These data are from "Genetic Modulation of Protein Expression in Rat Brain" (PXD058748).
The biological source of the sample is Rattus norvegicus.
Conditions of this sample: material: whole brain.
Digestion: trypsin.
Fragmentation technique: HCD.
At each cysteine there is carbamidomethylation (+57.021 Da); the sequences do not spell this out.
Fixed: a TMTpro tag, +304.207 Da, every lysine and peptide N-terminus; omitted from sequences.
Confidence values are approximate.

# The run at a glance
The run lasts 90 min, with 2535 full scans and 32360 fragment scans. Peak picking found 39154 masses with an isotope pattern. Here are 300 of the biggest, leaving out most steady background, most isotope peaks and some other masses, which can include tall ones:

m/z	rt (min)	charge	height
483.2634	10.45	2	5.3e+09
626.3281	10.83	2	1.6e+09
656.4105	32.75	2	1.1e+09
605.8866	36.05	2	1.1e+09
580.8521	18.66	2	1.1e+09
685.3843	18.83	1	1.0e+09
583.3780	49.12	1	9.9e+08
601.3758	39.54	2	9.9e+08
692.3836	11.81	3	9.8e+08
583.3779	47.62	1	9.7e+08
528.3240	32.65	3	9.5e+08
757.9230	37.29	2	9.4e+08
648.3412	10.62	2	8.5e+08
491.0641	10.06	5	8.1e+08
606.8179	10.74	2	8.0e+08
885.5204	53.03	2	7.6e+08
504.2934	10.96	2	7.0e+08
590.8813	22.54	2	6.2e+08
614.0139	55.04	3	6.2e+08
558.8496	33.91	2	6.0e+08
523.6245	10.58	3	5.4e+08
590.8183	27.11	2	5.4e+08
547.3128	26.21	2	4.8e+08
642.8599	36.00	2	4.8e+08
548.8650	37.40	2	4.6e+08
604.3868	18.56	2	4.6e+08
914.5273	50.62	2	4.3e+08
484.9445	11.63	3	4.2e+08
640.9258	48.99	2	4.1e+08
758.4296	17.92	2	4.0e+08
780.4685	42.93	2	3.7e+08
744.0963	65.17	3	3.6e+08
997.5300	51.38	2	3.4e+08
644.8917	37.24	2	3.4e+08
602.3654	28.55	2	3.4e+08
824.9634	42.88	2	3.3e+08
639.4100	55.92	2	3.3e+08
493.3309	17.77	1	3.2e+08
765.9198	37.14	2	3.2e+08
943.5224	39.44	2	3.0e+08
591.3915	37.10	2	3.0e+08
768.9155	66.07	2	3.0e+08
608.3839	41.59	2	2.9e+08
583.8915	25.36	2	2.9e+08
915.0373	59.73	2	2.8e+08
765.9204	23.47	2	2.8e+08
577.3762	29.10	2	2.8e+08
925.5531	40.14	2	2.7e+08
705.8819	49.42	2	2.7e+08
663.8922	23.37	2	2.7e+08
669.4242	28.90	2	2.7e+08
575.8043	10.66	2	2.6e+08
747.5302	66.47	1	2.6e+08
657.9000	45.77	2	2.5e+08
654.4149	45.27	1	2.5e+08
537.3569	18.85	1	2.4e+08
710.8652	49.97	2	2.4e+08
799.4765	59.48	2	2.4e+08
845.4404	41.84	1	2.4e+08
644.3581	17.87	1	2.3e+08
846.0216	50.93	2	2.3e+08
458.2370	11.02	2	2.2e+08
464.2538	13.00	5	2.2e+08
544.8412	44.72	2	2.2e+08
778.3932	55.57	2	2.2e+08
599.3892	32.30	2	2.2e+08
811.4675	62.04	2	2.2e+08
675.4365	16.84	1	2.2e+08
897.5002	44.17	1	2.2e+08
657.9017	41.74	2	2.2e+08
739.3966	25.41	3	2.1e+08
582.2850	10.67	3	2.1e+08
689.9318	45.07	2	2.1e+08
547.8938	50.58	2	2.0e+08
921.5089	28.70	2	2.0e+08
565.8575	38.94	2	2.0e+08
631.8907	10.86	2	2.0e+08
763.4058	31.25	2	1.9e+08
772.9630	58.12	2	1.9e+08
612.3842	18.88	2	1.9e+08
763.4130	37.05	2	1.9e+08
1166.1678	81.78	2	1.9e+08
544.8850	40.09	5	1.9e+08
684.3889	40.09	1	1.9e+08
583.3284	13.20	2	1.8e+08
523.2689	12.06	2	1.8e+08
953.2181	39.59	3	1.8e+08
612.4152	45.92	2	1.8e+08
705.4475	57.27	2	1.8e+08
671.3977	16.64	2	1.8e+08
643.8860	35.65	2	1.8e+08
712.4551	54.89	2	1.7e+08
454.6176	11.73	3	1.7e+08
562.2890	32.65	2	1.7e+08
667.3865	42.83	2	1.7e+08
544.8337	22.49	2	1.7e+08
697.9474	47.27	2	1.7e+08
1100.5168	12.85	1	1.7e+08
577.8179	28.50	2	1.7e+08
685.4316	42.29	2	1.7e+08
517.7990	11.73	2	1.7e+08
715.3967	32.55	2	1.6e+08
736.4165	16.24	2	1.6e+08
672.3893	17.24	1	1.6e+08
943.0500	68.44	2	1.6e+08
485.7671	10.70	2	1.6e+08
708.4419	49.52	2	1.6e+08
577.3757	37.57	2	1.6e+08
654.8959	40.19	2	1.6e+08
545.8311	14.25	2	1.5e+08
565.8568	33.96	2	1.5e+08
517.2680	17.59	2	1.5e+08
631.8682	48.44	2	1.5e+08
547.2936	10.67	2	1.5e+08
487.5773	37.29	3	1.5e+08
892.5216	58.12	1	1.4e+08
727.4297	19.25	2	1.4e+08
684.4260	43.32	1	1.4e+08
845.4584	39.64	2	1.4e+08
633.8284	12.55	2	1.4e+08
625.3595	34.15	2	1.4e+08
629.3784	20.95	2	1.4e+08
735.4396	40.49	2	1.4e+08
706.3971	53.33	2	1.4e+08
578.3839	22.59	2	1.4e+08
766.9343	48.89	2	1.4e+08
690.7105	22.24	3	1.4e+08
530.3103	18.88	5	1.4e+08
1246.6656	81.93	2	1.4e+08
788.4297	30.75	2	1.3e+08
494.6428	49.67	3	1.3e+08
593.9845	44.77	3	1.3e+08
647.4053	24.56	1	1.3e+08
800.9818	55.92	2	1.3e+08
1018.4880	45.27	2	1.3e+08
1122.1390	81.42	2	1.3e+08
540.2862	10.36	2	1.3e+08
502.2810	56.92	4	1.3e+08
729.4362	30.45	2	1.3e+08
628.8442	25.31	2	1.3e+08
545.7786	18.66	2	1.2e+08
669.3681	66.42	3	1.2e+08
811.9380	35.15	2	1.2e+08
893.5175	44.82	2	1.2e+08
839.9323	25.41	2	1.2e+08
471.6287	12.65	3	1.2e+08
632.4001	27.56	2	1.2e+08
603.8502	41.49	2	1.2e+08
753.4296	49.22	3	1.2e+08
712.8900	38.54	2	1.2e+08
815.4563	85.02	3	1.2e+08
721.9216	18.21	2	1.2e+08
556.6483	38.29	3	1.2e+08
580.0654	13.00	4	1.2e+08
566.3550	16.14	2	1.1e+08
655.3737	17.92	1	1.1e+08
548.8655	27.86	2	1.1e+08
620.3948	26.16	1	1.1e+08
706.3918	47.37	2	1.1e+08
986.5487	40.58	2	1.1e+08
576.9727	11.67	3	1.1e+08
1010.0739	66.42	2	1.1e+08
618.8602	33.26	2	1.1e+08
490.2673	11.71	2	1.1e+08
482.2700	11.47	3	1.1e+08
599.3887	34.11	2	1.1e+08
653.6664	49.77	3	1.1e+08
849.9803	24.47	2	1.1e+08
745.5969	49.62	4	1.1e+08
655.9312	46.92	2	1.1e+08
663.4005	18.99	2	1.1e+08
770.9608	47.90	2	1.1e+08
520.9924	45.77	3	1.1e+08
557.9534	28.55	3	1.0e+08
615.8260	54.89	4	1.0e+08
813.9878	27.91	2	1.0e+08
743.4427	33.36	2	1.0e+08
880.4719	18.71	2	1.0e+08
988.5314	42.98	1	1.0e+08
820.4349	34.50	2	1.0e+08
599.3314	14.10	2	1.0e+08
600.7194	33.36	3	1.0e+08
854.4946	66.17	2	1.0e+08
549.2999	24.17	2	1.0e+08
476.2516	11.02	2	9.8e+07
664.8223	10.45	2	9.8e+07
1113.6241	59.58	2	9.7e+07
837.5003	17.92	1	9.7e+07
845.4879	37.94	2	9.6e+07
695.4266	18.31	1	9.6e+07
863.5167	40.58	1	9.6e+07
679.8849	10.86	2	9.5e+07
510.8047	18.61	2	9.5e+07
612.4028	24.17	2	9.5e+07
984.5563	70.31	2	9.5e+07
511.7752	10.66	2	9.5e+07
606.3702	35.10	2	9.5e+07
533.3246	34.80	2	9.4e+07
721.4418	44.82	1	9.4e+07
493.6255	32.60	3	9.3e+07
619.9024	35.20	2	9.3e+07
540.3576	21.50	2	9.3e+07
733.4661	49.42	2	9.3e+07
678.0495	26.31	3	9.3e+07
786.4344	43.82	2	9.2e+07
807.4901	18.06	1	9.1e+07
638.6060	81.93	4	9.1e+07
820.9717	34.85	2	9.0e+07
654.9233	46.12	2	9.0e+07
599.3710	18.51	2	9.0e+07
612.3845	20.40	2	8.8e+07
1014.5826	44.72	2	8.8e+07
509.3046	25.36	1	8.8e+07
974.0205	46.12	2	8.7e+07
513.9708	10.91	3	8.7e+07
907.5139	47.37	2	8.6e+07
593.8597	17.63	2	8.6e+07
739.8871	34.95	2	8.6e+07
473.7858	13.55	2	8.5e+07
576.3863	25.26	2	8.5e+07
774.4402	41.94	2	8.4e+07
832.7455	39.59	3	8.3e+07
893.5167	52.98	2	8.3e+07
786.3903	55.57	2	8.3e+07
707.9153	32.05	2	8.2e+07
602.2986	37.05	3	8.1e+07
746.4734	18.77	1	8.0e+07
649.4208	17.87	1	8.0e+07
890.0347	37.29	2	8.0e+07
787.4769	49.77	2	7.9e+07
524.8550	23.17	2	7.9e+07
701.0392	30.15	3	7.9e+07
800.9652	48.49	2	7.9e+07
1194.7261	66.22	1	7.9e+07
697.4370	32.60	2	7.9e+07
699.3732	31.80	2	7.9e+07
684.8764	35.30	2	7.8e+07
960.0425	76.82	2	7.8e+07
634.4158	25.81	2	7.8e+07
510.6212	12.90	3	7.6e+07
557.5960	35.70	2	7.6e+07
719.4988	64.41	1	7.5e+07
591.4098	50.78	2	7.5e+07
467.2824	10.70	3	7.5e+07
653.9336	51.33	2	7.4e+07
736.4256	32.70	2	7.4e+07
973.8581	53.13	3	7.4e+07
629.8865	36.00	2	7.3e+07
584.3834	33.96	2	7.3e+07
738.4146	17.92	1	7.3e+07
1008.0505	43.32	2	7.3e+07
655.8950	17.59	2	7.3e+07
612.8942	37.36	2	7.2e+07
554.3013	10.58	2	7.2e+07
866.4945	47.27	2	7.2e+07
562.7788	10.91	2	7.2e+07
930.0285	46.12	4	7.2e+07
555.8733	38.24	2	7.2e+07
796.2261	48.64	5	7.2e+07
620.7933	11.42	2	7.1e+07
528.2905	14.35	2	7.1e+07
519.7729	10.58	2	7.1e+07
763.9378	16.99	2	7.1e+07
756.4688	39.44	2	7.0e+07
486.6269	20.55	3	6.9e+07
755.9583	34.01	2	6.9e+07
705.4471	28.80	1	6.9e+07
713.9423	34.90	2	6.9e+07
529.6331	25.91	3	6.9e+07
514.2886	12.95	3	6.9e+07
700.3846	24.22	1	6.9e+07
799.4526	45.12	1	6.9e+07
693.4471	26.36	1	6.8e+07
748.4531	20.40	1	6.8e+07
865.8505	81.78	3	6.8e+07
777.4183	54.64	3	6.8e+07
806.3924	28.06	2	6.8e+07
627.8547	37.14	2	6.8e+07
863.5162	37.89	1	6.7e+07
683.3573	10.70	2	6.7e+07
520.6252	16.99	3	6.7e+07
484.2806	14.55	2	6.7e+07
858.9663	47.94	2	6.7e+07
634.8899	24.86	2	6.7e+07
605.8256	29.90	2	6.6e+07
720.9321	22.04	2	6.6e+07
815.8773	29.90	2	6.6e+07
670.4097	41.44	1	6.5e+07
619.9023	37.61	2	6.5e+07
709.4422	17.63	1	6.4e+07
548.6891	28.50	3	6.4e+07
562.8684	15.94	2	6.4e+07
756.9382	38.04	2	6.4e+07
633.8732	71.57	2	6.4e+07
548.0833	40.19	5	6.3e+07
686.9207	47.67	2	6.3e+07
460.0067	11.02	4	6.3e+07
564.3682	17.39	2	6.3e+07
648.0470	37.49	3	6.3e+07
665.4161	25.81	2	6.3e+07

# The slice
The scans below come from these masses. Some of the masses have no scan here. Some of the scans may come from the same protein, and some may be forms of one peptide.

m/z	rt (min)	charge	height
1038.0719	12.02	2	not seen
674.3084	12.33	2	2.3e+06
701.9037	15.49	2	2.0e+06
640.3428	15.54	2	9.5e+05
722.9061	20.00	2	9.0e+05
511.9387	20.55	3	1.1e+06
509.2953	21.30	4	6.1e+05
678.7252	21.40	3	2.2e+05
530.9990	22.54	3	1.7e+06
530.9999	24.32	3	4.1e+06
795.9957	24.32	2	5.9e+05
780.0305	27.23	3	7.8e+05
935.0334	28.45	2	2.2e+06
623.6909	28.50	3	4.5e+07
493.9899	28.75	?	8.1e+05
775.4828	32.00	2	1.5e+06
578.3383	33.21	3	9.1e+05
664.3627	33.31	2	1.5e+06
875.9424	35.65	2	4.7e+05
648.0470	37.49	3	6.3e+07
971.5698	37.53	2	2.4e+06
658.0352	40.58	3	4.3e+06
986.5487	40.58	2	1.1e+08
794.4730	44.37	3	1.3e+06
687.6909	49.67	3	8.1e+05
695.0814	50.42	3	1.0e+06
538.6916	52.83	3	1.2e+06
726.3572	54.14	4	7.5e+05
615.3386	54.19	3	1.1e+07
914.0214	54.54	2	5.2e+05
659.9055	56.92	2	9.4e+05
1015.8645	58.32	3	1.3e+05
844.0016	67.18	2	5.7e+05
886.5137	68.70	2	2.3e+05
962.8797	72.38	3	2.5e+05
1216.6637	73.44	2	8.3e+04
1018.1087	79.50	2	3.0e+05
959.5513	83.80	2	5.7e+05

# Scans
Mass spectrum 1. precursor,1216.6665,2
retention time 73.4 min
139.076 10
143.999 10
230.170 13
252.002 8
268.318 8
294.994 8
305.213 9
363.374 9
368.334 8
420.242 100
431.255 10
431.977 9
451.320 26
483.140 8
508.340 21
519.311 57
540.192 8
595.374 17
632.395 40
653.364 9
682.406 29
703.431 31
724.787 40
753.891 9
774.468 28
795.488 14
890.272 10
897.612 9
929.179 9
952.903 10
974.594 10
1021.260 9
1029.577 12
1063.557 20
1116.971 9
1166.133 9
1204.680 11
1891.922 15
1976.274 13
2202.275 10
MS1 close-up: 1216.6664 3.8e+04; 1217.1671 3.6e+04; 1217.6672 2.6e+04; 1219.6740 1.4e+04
Leading candidate: DVLAASSDMSAATLLSSGK (confidence 99%)
Fragment matches:
mz,ion
451.320,y1
508.340,y2
595.374,y3
682.406,y4
795.488,y5
420.242,b1
519.311,b2
632.395,b3
703.431,b4
774.468,b5
1063.557,b8
305.213,tag ion

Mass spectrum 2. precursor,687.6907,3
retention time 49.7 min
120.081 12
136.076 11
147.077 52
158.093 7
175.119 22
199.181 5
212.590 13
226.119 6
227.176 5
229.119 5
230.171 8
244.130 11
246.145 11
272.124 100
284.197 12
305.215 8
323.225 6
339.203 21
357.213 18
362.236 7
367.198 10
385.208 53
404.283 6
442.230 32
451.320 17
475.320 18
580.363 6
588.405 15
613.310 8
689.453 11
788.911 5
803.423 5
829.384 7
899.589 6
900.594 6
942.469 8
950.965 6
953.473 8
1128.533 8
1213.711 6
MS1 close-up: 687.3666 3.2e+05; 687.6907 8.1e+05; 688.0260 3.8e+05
Leading candidate: TREELGELSEQFYR (confidence 90%)
Fragment matches:
mz,ion
175.119,y1
613.310,y4
829.384,y6
942.469,y7
1128.533,y9
788.911,b11 2+
158.093,y1-NH3
803.423,b4-NH3
120.081,imm(F)
136.076,imm(Y)
305.215,tag ion

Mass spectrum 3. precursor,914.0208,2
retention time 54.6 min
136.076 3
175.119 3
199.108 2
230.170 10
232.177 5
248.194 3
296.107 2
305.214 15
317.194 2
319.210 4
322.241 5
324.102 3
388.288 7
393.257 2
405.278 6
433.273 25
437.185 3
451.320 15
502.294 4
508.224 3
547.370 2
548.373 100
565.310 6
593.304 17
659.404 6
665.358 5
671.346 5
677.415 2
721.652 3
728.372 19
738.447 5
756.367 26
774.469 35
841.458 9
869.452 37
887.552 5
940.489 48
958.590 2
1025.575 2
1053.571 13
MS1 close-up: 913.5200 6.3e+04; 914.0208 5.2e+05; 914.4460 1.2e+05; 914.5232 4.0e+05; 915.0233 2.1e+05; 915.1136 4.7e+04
Leading candidate: QCYLALPEPK (confidence 99%)
Fragment matches:
mz,ion
451.320,y1
548.373,y2
677.415,y3
774.469,y4
887.552,y5
958.590,y6
433.273,b1
593.304,b2
756.367,b3
869.452,b4
940.489,b5
1053.571,b6
659.404,y3-H2O
405.278,a1
565.310,a2
728.372,a3
841.458,a4
1025.575,a6
296.107,internal CY-CO
324.102,internal CY
437.185,internal CYL
508.224,internal CYLA
136.076,imm(Y)
305.214,tag ion

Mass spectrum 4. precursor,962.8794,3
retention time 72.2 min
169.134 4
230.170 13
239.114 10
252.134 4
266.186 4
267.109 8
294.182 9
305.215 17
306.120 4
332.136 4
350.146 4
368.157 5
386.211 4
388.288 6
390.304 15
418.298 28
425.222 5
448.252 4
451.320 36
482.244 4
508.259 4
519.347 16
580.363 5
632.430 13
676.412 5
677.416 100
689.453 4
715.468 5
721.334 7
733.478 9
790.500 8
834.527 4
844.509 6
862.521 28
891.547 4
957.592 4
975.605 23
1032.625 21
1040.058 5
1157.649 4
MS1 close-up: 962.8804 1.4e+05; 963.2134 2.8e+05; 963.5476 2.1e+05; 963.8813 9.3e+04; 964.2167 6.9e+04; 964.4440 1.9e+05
Leading candidate: ITLTEIGPPVMTATHETIPEK (confidence 99%)
Fragment matches:
mz,ion
451.320,y1
580.363,y2
677.416,y3
790.500,y4
891.547,y5
1157.649,y7
418.298,b1
519.347,b2
632.430,b3
733.478,b4
862.521,b5
975.605,b6
1032.625,b7
715.468,b4-H2O
844.509,b5-H2O
957.592,b6-H2O
1040.058,b17-H2O 2+
390.304,a1
834.527,a5
239.114,internal TH
252.134,internal GPP
267.109,internal HE
294.182,internal PPV
350.146,internal THE-H2O
368.157,internal THE
425.222,internal PPVM
305.215,tag ion

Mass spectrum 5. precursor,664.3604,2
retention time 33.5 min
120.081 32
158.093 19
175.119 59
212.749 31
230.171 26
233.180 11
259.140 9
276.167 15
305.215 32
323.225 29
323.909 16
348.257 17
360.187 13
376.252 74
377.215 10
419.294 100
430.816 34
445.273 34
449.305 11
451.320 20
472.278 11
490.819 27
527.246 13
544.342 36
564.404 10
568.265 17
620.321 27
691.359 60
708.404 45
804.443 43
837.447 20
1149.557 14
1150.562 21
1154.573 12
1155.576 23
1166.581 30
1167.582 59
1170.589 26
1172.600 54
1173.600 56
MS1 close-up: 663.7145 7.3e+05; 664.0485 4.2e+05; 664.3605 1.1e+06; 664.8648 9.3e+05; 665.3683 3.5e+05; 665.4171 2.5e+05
Leading candidate: GEEALFTTR (confidence 99%)
Fragment matches:
mz,ion
175.119,y1
276.167,y2
377.215,y3
708.404,y6
837.447,y7
620.321,b3
691.359,b4
804.443,b5
158.093,y1-NH3
259.140,y2-NH3
360.187,y3-NH3
120.081,imm(F)
305.215,tag ion

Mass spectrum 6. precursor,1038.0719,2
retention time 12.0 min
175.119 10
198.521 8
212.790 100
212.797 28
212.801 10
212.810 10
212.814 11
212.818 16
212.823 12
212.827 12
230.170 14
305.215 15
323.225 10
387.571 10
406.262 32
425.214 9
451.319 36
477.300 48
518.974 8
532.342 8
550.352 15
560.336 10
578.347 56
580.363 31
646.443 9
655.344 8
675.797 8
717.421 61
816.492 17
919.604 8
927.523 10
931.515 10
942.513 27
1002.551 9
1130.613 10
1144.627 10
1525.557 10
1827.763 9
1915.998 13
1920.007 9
Leading candidate: TATPQQAQEVHEK (confidence 99%)
Fragment matches:
mz,ion
451.319,y1
580.363,y2
717.421,y3
816.492,y4
1144.627,y7
406.262,b1
477.300,b2
578.347,b3
931.515,b6
1002.551,b7
1130.613,b8
927.523,y5-H2O
560.336,b3-H2O
550.352,a3
425.214,internal PQQA
305.215,tag ion

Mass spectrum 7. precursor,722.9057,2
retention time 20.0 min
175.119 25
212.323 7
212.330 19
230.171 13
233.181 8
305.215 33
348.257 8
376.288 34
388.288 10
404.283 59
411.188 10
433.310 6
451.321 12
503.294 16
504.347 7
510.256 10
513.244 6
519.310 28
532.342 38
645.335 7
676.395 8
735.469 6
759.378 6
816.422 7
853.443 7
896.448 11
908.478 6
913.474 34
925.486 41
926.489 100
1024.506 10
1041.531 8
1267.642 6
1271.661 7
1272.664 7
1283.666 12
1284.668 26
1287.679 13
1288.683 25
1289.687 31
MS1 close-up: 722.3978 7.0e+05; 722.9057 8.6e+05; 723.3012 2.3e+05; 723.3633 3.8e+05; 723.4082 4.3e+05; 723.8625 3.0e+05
Leading candidate: VQPPSEVTQR (confidence 99%)
Fragment matches:
mz,ion
175.119,y1
503.294,y4
816.422,y7
913.474,y8
1041.531,y9
404.283,b1
532.342,b2
896.448,y8-NH3
1024.506,y9-NH3
376.288,a1
504.347,a2
411.188,internal PPSE
510.256,internal PPSEV
305.215,tag ion

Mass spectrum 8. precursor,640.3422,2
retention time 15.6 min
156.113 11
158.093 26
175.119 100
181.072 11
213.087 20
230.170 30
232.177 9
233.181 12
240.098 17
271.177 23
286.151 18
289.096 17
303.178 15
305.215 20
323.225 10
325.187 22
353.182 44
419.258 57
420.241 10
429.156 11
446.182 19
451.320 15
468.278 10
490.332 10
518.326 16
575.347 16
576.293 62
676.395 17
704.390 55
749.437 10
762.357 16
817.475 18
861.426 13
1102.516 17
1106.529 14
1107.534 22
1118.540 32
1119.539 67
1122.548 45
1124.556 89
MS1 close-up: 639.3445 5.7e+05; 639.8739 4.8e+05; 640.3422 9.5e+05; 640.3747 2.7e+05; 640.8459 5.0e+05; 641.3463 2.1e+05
Leading candidate: NVGELCQR (confidence 99%)
Fragment matches:
mz,ion
175.119,y1
303.178,y2
576.293,y4
762.357,y6
861.426,y7
419.258,b1
518.326,b2
575.347,b3
704.390,b4
817.475,b5
158.093,y1-NH3
286.151,y2-NH3
446.182,y3-NH3
490.332,a2
676.395,a4
289.096,internal CQ
305.215,tag ion

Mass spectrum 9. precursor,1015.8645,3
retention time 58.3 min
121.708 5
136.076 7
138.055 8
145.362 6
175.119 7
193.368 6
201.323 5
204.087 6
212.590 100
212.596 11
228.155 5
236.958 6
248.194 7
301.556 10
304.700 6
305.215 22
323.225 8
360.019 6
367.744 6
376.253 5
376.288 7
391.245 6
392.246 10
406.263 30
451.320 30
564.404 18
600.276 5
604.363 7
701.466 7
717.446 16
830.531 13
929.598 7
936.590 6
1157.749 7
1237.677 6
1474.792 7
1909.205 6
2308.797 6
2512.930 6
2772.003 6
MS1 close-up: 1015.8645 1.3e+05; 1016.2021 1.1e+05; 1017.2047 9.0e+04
Leading candidate: TPTLIVYGDQDPM(+15.99)GSSSFQHLK (confidence 90%)
Fragment matches:
mz,ion
451.320,y1
564.404,y2
701.466,y3
1237.677,y8
406.263,b1
604.363,b3
717.446,b4
830.531,b5
929.598,b6
1474.792,y11-CH4SO
136.076,imm(Y)
305.215,tag ion

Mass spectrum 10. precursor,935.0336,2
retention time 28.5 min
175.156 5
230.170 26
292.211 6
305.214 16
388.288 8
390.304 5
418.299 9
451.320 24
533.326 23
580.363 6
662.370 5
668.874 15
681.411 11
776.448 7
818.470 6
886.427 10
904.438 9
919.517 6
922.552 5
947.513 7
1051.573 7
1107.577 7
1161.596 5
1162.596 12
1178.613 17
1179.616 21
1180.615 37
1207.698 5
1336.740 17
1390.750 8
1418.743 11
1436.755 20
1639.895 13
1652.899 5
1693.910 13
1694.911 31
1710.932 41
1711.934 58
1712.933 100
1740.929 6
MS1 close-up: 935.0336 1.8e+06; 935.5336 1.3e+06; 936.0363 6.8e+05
Leading candidate: LDEREAGITEK (confidence 99%)
Fragment matches:
mz,ion
451.320,y1
580.363,y2
681.411,y3
922.552,y6
1207.698,y8
1336.740,y9
668.874,y9 2+
418.299,b1
533.326,b2
662.370,b3
818.470,b4
947.513,b5
1418.743,b10
390.304,a1
919.517,a5
1390.750,a10
305.214,tag ion

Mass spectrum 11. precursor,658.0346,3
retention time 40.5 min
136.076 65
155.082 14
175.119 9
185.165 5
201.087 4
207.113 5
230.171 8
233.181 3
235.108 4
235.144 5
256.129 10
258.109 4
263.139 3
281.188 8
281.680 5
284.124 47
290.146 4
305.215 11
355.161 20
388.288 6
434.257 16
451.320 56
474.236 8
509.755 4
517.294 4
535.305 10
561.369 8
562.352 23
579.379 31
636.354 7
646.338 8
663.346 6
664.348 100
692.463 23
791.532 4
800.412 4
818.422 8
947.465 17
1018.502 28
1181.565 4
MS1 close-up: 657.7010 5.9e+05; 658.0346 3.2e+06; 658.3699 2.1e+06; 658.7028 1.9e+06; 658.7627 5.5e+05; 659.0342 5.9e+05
Leading candidate: ETEPGEAYVIQK (confidence 99%)
Fragment matches:
mz,ion
451.320,y1
579.379,y2
692.463,y3
791.532,y4
434.257,b1
535.305,b2
664.348,b3
818.422,b5
947.465,b6
1018.502,b7
1181.565,b8
561.369,y2-H2O
562.352,y2-NH3
281.680,y2-NH3 2+
517.294,b2-H2O
646.338,b3-H2O
800.412,b5-H2O
636.354,a3
155.082,internal PG
201.087,internal EA
207.113,internal AY-CO
235.108,internal AY
235.144,internal YV-CO
258.109,internal GEA
263.139,internal YV
284.124,internal EPG
355.161,internal PGEA
136.076,imm(Y)
305.215,tag ion

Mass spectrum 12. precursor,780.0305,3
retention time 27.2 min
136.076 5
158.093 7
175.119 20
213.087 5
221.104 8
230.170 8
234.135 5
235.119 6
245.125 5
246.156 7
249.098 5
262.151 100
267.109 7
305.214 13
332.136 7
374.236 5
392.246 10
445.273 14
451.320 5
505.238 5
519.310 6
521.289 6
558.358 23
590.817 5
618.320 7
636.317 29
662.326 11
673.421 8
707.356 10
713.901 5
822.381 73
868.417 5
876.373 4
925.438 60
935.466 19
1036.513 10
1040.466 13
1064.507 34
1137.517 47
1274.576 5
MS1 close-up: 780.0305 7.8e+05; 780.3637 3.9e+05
Leading candidate: SEDADLEHPDGSYLQDSR (confidence 99%)
Fragment matches:
mz,ion
175.119,y1
262.151,y2
505.238,y4
618.320,y5
868.417,y7
925.438,y8
1040.466,y9
1137.517,y10
1274.576,y11
392.246,b1
521.289,b2
636.317,b3
707.356,b4
822.381,b5
935.466,b6
1064.507,b7
158.093,y1-NH3
245.125,y2-NH3
1036.513,a7
213.087,internal PD
235.119,internal HP
249.098,internal EH-H2O
267.109,internal EH
136.076,imm(Y)
305.214,tag ion

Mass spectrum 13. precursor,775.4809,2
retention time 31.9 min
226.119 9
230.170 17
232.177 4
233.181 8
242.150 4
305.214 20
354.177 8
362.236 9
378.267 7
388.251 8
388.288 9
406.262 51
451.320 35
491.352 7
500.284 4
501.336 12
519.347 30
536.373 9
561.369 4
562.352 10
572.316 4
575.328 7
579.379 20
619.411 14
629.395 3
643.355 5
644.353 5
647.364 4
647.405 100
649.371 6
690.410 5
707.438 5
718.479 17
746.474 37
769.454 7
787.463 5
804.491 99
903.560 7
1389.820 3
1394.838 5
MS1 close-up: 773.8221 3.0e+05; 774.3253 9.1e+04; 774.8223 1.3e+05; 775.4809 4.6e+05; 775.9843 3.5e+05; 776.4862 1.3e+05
Leading candidate: TIQVPQQK (confidence 99%)
Fragment matches:
mz,ion
451.320,y1
579.379,y2
707.438,y3
804.491,y4
903.560,y5
406.262,b1
519.347,b2
647.405,b3
746.474,b4
561.369,y2-H2O
562.352,y2-NH3
690.410,y3-NH3
787.463,y4-NH3
501.336,b2-H2O
629.395,b3-H2O
378.267,a1
491.352,a2
619.411,a3
718.479,a4
226.119,internal PQ
242.150,internal IQ
354.177,internal PQQ
305.214,tag ion

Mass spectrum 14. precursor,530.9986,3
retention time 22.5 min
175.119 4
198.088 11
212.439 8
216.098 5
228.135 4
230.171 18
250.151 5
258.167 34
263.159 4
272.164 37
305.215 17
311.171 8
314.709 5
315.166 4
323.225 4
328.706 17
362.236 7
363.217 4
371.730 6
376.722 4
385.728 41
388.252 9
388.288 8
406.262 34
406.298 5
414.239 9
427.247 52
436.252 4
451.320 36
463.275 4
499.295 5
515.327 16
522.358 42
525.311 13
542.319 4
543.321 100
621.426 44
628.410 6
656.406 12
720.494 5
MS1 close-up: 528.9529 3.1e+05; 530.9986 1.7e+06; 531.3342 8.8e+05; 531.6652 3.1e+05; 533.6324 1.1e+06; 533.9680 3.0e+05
Leading candidate: THINTVVAK (confidence 99%)
Fragment matches:
mz,ion
451.320,y1
522.358,y2
621.426,y3
720.494,y4
406.262,b1
543.321,b2
272.164,b2 2+
656.406,b3
328.706,b3 2+
385.728,b4 2+
436.252,b5 2+
525.311,b2-H2O
263.159,b2-H2O 2+
376.722,b4-H2O 2+
427.247,b5-H2O 2+
515.327,a2
628.410,a3
198.088,internal NT-H2O
216.098,internal NT
228.135,internal IN
315.166,internal NTV
305.215,tag ion

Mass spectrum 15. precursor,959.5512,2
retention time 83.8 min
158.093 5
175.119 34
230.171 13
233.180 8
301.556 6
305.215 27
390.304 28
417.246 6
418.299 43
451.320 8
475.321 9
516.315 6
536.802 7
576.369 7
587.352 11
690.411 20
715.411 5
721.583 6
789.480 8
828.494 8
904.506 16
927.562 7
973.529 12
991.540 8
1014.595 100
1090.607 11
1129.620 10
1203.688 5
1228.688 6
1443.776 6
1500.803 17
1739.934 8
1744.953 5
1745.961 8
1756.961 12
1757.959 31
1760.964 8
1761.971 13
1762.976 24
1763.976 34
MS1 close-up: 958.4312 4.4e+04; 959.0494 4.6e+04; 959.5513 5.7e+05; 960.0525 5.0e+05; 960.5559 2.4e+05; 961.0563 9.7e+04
Leading candidate: LGTNVDSVLQAVIER (confidence 99%)
Fragment matches:
mz,ion
175.119,y1
417.246,y3
516.315,y4
587.352,y5
715.411,y6
828.494,y7
927.562,y8
1014.595,y9
1129.620,y10
1228.688,y11
1443.776,y13
1500.803,y14
418.299,b1
475.321,b2
576.369,b3
690.411,b4
789.480,b5
904.506,b6
991.540,b7
1090.607,b8
1203.688,b9
158.093,y1-NH3
973.529,b7-H2O
390.304,a1
305.215,tag ion

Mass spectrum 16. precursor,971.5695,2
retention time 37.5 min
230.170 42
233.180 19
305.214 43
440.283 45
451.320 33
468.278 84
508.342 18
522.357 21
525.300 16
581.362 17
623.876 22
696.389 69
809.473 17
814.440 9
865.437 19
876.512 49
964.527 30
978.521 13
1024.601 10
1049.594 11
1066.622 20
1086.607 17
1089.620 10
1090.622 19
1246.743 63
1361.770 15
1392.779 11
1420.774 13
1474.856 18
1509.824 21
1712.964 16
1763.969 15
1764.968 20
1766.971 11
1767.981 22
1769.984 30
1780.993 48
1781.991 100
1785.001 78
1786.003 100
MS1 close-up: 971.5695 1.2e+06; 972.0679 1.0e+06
Leading candidate: YIDITRPQEAK (confidence 99%)
Fragment matches:
mz,ion
451.320,y1
522.357,y2
876.512,y5
1246.743,y8
623.876,y8 2+
1361.770,y9
1474.856,y10
468.278,b1
581.362,b2
696.389,b3
809.473,b4
1066.622,b6
1420.774,b9
1049.594,b6-NH3
525.300,b6-NH3 2+
440.283,a1
1392.779,a9
305.214,tag ion

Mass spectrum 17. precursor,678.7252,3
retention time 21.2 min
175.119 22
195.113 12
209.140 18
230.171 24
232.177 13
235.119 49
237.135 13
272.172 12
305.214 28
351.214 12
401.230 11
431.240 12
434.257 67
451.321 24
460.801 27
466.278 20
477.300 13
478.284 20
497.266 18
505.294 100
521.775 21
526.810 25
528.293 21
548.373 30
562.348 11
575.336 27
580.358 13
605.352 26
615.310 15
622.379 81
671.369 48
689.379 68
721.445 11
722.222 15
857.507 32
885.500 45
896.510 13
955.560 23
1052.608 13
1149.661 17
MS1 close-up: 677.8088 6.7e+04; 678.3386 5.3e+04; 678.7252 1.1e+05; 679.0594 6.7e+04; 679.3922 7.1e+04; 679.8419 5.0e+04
Leading candidate: EAPSPVPPPHVPPRPR (confidence 99%)
Fragment matches:
mz,ion
175.119,y1
272.172,y2
622.379,y5
721.445,y6
955.560,y8
478.284,y8 2+
1052.608,y9
526.810,y9 2+
1149.661,y10
575.336,y10 2+
434.257,b1
505.294,b2
689.379,b4
885.500,b6
605.352,y5-NH3
671.369,b4-H2O
477.300,a2
857.507,a6
195.113,internal PP
209.140,internal HV-CO
235.119,internal PH
237.135,internal HV
351.214,internal PPR
431.240,internal PPHV
528.293,internal PPPHV
305.214,tag ion

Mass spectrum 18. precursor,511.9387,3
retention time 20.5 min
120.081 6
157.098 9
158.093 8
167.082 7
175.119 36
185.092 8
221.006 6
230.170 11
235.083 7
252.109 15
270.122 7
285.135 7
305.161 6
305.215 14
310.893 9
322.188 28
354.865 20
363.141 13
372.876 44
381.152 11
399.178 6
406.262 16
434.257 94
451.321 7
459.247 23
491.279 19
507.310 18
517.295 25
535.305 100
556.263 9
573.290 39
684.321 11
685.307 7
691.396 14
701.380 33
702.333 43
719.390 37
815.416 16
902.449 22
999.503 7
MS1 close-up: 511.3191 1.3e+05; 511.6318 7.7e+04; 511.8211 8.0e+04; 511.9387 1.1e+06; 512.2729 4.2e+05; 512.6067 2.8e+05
Leading candidate: ETPSIENHFR (confidence 99%)
Fragment matches:
mz,ion
175.119,y1
322.188,y2
459.247,y3
573.290,y4
702.333,y5
815.416,y6
902.449,y7
999.503,y8
434.257,b1
535.305,b2
719.390,b4
158.093,y1-NH3
305.161,y2-NH3
556.263,y4-NH3
684.321,y5-H2O
685.307,y5-NH3
517.295,b2-H2O
701.380,b4-H2O
406.262,a1
507.310,a2
691.396,a4
157.098,internal PS-CO
167.082,internal PS-H2O
185.092,internal PS
252.109,internal NH
285.135,internal HF
363.141,internal ENH-H2O
381.152,internal ENH
399.178,internal NHF
120.081,imm(F)
305.215,tag ion

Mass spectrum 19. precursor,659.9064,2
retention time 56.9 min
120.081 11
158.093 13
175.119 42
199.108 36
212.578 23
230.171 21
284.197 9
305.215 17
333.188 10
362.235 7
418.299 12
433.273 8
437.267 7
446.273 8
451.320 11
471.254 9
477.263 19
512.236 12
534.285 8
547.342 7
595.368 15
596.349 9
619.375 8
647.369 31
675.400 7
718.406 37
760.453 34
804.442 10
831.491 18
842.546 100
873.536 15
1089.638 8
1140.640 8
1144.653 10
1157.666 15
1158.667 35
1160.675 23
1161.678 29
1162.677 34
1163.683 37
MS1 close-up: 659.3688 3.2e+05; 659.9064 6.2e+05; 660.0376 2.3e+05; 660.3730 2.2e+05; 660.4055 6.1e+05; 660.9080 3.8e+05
Leading candidate: GDGLLLLGTR (confidence 99%)
Fragment matches:
mz,ion
175.119,y1
333.188,y3
446.273,y4
842.546,y8
362.235,b1
477.263,b2
534.285,b3
647.369,b4
760.453,b5
873.536,b6
158.093,y1-NH3
619.375,a4
284.197,internal GLL
305.215,tag ion

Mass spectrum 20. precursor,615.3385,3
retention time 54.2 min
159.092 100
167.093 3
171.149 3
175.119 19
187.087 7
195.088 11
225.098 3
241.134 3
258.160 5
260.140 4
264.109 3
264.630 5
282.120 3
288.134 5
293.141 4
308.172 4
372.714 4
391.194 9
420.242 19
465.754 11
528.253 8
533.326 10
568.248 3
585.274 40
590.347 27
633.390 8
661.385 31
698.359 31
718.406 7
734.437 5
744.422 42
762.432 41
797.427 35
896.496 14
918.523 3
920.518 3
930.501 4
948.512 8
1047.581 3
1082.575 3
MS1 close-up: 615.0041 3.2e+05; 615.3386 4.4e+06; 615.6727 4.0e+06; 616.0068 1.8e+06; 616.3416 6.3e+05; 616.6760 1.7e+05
Leading candidate: DLGATWVVLGHSER (confidence 99%)
Fragment matches:
mz,ion
175.119,y1
391.194,y3
528.253,y4
264.630,y4 2+
585.274,y5
293.141,y5 2+
698.359,y6
797.427,y7
896.496,y8
1082.575,y9
420.242,b1
533.326,b2
590.347,b3
661.385,b4
762.432,b5
948.512,b6
1047.581,b7
568.248,y5-NH3
744.422,b5-H2O
930.501,b6-H2O
718.406,b11-H2O 2+
633.390,a4
734.437,a5
920.518,a6
167.093,internal GH-CO
195.088,internal GH
225.098,internal HS
260.140,internal TW-CO
264.109,internal GHS-H2O
282.120,internal GHS
288.134,internal TW
308.172,internal LGH
159.092,imm(W)

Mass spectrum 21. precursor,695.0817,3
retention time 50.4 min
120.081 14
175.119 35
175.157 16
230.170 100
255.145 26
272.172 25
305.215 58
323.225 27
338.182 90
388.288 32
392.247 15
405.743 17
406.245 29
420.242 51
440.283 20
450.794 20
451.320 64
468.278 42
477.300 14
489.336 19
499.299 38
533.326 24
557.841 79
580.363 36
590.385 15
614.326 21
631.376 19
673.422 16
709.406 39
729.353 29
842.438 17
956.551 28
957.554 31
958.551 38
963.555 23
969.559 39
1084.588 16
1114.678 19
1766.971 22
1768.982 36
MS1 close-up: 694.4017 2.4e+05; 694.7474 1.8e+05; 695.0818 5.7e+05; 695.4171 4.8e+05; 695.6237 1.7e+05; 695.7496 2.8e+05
Leading candidate: YKVDFIEEK (confidence 99%)
Fragment matches:
mz,ion
451.320,y1
580.363,y2
709.406,y3
969.559,y5
1084.588,y6
468.278,b1
450.794,b2 2+
1114.678,b4
557.841,b4 2+
631.376,b5 2+
440.283,a1
120.081,imm(F)
305.215,tag ion

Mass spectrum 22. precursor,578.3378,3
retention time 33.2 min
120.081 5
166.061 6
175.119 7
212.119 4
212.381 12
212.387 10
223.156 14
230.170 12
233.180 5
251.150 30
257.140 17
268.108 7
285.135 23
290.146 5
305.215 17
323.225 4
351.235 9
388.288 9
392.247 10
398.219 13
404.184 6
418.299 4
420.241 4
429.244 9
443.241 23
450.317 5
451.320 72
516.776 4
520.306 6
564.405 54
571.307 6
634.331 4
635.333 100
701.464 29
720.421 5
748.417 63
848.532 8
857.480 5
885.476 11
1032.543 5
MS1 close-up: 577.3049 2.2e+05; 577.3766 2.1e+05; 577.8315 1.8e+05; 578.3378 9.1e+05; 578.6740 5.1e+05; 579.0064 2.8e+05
Leading candidate: SQDLHFHLK (confidence 99%)
Fragment matches:
mz,ion
451.320,y1
564.405,y2
701.464,y3
351.235,y3 2+
848.532,y4
392.247,b1
520.306,b2
635.333,b3
748.417,b4
885.476,b5
443.241,b5 2+
1032.543,b6
516.776,b6 2+
720.421,a4
857.480,a5
223.156,internal LH-CO
251.150,internal LH
257.140,internal HF-CO
285.135,internal HF
398.219,internal LHF
120.081,imm(F)
305.215,tag ion

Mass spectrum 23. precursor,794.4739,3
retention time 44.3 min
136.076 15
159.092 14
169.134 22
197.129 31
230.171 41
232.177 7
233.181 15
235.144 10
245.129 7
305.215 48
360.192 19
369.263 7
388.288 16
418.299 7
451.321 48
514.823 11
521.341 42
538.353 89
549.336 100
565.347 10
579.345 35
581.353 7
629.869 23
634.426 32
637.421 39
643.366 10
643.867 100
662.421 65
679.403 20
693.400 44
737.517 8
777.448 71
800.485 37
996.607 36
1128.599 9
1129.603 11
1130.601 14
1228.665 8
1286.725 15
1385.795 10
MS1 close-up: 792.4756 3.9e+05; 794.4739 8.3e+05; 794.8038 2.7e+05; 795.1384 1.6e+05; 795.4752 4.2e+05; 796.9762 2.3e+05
Leading candidate: KYQEEVPVYVSK (confidence 90%)
Fragment matches:
mz,ion
451.321,y1
538.353,y2
637.421,y3
800.485,y4
996.607,y6
737.517,b1
369.263,b1 2+
514.823,b3 2+
579.345,b4 2+
1286.725,b5
643.867,b5 2+
1385.795,b6
693.400,b6 2+
169.134,internal VP-CO
197.129,internal VP
360.192,internal PVY
136.076,imm(Y)
305.215,tag ion

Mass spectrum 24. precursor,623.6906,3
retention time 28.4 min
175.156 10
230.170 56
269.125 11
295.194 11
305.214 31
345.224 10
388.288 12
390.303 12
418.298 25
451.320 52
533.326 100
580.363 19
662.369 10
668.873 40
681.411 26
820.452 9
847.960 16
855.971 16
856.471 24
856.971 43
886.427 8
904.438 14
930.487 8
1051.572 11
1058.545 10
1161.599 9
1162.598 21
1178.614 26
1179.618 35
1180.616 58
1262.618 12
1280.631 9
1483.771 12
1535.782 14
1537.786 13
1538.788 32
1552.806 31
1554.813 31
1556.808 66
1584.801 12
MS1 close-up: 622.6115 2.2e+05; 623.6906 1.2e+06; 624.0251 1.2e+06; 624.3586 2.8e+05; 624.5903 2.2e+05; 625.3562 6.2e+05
The same neutral mass as scan 10, in a different charge state and at about the same time. Recurring here: scan 10's b1, b2, b3, y1, y2, y3 and y9 2+.
Leading candidate: LDEREAGITEK (confidence 99%)
Fragment matches:
mz,ion
451.320,y1
580.363,y2
681.411,y3
668.873,y9 2+
418.298,b1
533.326,b2
662.369,b3
930.487,b5-NH3
1058.545,b7-NH3
390.303,a1
305.214,tag ion

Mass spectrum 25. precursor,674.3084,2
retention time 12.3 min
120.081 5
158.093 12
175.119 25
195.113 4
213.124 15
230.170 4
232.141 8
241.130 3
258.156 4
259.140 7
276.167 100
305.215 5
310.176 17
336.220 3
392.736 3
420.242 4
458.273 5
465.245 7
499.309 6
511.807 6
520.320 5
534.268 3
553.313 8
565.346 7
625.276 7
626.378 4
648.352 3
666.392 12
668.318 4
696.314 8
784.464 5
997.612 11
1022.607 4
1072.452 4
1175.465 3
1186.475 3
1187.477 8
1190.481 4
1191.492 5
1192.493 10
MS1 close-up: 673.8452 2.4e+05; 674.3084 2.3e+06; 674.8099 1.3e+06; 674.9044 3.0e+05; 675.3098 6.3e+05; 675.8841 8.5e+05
Leading candidate: CCAFNDTR (confidence 99%)
Fragment matches:
mz,ion
175.119,y1
276.167,y2
465.245,b1
625.276,b2
696.314,b3
1072.452,b6
158.093,y1-NH3
258.156,y2-H2O
259.140,y2-NH3
668.318,a3
120.081,imm(F)
305.215,tag ion

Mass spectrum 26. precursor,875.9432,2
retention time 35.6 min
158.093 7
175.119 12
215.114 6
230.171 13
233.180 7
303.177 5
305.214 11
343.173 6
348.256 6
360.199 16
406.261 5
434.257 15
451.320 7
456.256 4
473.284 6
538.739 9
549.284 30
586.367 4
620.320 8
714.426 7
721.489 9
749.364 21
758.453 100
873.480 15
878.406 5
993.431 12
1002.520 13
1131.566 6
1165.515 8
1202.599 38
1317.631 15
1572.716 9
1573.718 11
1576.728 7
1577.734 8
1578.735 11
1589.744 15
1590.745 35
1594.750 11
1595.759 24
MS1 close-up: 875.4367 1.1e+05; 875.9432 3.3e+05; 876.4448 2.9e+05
Leading candidate: EDAEEDTALLGAGR (confidence 99%)
Fragment matches:
mz,ion
175.119,y1
303.177,y3
360.199,y4
473.284,y5
586.367,y6
758.453,y8
873.480,y9
1002.520,y10
1131.566,y11
1202.599,y12
1317.631,y13
434.257,b1
549.284,b2
620.320,b3
749.364,b4
878.406,b5
993.431,b6
1165.515,b8
158.093,y1-NH3
215.114,y2-NH3
343.173,y4-NH3
456.256,y5-NH3
406.261,a1
305.214,tag ion

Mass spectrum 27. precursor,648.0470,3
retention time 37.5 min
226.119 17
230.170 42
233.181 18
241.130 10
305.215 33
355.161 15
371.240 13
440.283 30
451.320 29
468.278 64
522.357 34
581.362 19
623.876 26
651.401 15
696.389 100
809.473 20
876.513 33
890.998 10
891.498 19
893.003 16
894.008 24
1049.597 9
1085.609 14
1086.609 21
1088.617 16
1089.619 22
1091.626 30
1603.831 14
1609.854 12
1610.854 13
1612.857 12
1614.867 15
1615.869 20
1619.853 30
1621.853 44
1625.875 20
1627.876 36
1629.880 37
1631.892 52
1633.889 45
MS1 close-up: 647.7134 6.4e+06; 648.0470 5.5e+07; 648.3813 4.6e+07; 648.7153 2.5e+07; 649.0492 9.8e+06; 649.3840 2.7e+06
The same neutral mass as scan 16, in a different charge state and at about the same time. Shared peaks include scan 16's b1, b2, b3, b4, y1, y2, y5 and y8 2+.
Leading candidate: YIDITRPQEAK (confidence 99%)
Fragment matches:
mz,ion
451.320,y1
522.357,y2
651.401,y3
876.513,y5
623.876,y8 2+
468.278,b1
581.362,b2
696.389,b3
809.473,b4
1049.597,b6-NH3
440.283,a1
355.161,internal PQE
371.240,internal ITR
305.215,tag ion

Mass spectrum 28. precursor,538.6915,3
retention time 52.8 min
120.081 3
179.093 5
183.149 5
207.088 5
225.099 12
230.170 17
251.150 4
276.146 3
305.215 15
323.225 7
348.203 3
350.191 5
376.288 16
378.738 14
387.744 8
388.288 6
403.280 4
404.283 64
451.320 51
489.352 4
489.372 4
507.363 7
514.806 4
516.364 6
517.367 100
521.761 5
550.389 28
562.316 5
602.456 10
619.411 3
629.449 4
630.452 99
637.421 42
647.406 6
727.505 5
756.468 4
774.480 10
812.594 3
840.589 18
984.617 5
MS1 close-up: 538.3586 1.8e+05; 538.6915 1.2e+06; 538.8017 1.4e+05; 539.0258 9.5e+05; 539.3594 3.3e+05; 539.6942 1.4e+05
Leading candidate: VLIPLHSVK (confidence 99%)
Fragment matches:
mz,ion
451.320,y1
550.389,y2
637.421,y3
774.480,y4
387.744,y4 2+
984.617,y6
404.283,b1
517.367,b2
630.452,b3
727.505,b4
840.589,b5
619.411,y3-H2O
756.468,y4-H2O
378.738,y4-H2O 2+
376.288,a1
489.372,a2
602.456,a3
812.594,a5
207.088,internal HS-H2O
225.099,internal HS
251.150,internal LH
348.203,internal PLH
305.215,tag ion

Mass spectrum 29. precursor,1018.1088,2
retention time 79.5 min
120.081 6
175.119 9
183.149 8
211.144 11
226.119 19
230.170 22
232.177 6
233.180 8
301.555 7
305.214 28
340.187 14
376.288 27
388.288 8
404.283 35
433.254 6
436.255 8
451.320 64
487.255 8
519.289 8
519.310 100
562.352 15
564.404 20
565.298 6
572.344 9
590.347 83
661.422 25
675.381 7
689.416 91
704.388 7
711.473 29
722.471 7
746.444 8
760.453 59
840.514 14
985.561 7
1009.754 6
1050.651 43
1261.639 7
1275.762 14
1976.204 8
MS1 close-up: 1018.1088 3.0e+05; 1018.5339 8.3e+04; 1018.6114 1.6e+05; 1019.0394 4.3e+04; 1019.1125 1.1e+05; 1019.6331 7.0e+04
Leading candidate: VDAVAPQPLEFLK (confidence 99%)
Fragment matches:
mz,ion
451.320,y1
564.404,y2
711.473,y3
840.514,y4
1050.651,y6
1275.762,y8
404.283,b1
519.310,b2
590.347,b3
689.416,b4
760.453,b5
985.561,b7
376.288,a1
562.352,a3
661.422,a4
183.149,internal PL-CO
211.144,internal PL
226.119,internal PQ
340.187,internal PLE
436.255,internal PQPL
487.255,internal PLEF
565.298,internal PQPLE
120.081,imm(F)
305.214,tag ion

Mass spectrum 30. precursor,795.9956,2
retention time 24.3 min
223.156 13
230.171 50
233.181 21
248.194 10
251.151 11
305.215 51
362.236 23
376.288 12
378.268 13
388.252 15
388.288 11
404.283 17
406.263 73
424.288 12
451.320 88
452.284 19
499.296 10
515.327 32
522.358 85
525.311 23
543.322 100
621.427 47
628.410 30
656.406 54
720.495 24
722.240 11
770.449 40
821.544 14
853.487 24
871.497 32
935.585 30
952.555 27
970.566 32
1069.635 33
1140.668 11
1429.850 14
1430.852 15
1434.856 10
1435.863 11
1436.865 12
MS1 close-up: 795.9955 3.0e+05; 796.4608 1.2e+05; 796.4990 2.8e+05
Same neutral mass as scan 14, at another charge, but 2 min later. Recurring here: scan 14's b1, b2, b3, y1, y2, y3 and y4.
Leading candidate: THINTVVAK (confidence 99%)
Fragment matches:
mz,ion
451.320,y1
522.358,y2
621.427,y3
720.495,y4
821.544,y5
935.585,y6
406.263,b1
543.322,b2
656.406,b3
770.449,b4
871.497,b5
970.566,b6
1069.635,b7
1140.668,b8
525.311,b2-H2O
853.487,b5-H2O
952.555,b6-H2O
378.268,a1
515.327,a2
628.410,a3
223.156,internal HI-CO
251.151,internal HI
305.215,tag ion

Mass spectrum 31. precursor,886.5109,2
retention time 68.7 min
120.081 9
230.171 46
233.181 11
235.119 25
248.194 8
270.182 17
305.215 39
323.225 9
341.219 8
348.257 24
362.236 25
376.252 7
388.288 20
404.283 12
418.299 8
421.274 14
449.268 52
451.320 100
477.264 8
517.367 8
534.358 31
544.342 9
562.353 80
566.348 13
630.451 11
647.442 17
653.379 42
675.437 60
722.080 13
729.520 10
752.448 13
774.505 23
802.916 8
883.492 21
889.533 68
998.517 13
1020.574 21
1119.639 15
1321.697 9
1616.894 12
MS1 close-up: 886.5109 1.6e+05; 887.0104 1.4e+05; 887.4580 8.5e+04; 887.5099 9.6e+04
Leading candidate: GSLIVDMVSDK (confidence 99%)
Fragment matches:
mz,ion
451.320,y1
566.348,y2
653.379,y3
752.448,y4
883.492,y5
998.517,y6
362.236,b1
449.268,b2
562.353,b3
675.437,b4
774.505,b5
889.533,b6
1020.574,b7
1119.639,b8
1321.697,b10
544.342,b3-H2O
421.274,a2
534.358,a3
647.442,a4
305.215,tag ion

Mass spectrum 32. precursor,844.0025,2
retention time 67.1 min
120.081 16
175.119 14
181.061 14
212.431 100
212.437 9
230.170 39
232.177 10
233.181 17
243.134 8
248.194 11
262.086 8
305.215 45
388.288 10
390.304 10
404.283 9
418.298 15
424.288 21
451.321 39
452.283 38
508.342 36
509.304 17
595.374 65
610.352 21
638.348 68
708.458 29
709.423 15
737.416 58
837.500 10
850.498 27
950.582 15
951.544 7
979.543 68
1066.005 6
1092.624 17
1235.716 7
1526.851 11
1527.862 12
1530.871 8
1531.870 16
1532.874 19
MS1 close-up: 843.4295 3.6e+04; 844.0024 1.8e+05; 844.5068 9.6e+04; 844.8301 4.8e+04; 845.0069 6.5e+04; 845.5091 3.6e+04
Leading candidate: FGEVLEISGK (confidence 99%)
Fragment matches:
mz,ion
451.321,y1
508.342,y2
595.374,y3
708.458,y4
837.500,y5
950.582,y6
1235.716,y9
452.283,b1
509.304,b2
638.348,b3
737.416,b4
850.498,b5
979.543,b6
1092.624,b7
424.288,a1
610.352,a3
709.423,a4
951.544,a6
243.134,internal LE
120.081,imm(F)
305.215,tag ion

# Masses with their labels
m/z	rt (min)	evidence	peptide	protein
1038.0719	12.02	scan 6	TATPQQAQEVHEK	Tpi1
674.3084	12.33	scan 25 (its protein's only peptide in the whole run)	CCAFNDTR	Cdc23 (rests on one peptide)
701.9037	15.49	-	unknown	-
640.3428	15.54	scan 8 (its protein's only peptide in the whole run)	NVGELCQR	Rabac1 (rests on one peptide)
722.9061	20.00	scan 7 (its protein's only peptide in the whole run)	VQPPSEVTQR	Asap1 (rests on one peptide)
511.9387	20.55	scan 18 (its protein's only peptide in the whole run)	ETPSIENHFR	C9h2orf69 (rests on one peptide)
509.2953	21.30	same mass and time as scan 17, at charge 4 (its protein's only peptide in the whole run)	EAPSPVPPPHVPPRPR	Sorbs2 (rests on one peptide)
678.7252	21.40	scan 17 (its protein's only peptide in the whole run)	EAPSPVPPPHVPPRPR	Sorbs2 (rests on one peptide)
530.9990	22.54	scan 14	THINTVVAK	Rtn1
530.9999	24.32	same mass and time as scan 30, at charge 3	THINTVVAK	Rtn1
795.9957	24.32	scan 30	THINTVVAK	Rtn1
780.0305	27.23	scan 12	SEDADLEHPDGSYLQDSR	Clmn
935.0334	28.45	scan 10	LDEREAGITEK	Tpi1
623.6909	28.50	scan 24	LDEREAGITEK	Tpi1
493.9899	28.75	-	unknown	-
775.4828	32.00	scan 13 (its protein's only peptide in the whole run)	TIQVPQQK	Poldip3 (rests on one peptide)
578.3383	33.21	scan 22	SQDLHFHLK	Slc15a2
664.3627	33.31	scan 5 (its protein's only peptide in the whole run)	GEEALFTTR	Sec62 (rests on one peptide)
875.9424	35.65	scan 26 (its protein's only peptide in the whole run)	EDAEEDTALLGAGR	Rnf149 (rests on one peptide)
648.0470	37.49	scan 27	YIDITRPQEAK	Rtn1
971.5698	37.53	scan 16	YIDITRPQEAK	Rtn1
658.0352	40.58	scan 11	ETEPGEAYVIQK	Map1b
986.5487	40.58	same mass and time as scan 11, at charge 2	ETEPGEAYVIQK	Map1b
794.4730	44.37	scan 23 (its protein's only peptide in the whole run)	KYQEEVPVYVSK	Zw10 (rests on one peptide)
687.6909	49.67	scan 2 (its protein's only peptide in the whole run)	TREELGELSEQFYR	Lonp2 (rests on one peptide)
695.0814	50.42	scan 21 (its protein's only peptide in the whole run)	YKVDFIEEK	Mrpl39 (rests on one peptide)
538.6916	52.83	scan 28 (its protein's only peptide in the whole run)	VLIPLHSVK	Ppp2r5b (rests on one peptide)
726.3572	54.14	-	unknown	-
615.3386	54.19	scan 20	DLGATWVVLGHSER	Tpi1
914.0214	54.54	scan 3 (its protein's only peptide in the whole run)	QCYLALPEPK	Mul1 (rests on one peptide)
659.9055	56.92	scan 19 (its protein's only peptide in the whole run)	GDGLLLLGTR	Kcnq5 (rests on one peptide)
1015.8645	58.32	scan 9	TPTLIVYGDQDPM(+15.99)GSSSFQHLK	Abhd14b
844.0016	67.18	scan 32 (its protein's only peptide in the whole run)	FGEVLEISGK	Pdcl3 (rests on one peptide)
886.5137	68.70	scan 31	GSLIVDMVSDK	Grin2a
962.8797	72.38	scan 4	ITLTEIGPPVMTATHETIPEK	Rtn1
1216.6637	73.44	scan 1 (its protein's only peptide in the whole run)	DVLAASSDMSAATLLSSGK	Heatr5b (rests on one peptide)
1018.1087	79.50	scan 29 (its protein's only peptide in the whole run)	VDAVAPQPLEFLK	Flywch1 (rests on one peptide)
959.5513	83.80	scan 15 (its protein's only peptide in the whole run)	LGTNVDSVLQAVIER	Guf1 (rests on one peptide)

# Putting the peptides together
- Scans 4, 14, 16, 27 and 30: 3 peptides of Reticulon-1 (Rtn1, Q64548). These scans cover residues 194-204, 281-301 and 756-764 of its 777 residues.
- Scans 6, 10, 20 and 24: 3 peptides of Triosephosphate isomerase (Tpi1, P48500). These scans cover residues 86-99, 132-142 and 176-188 of its 249 residues.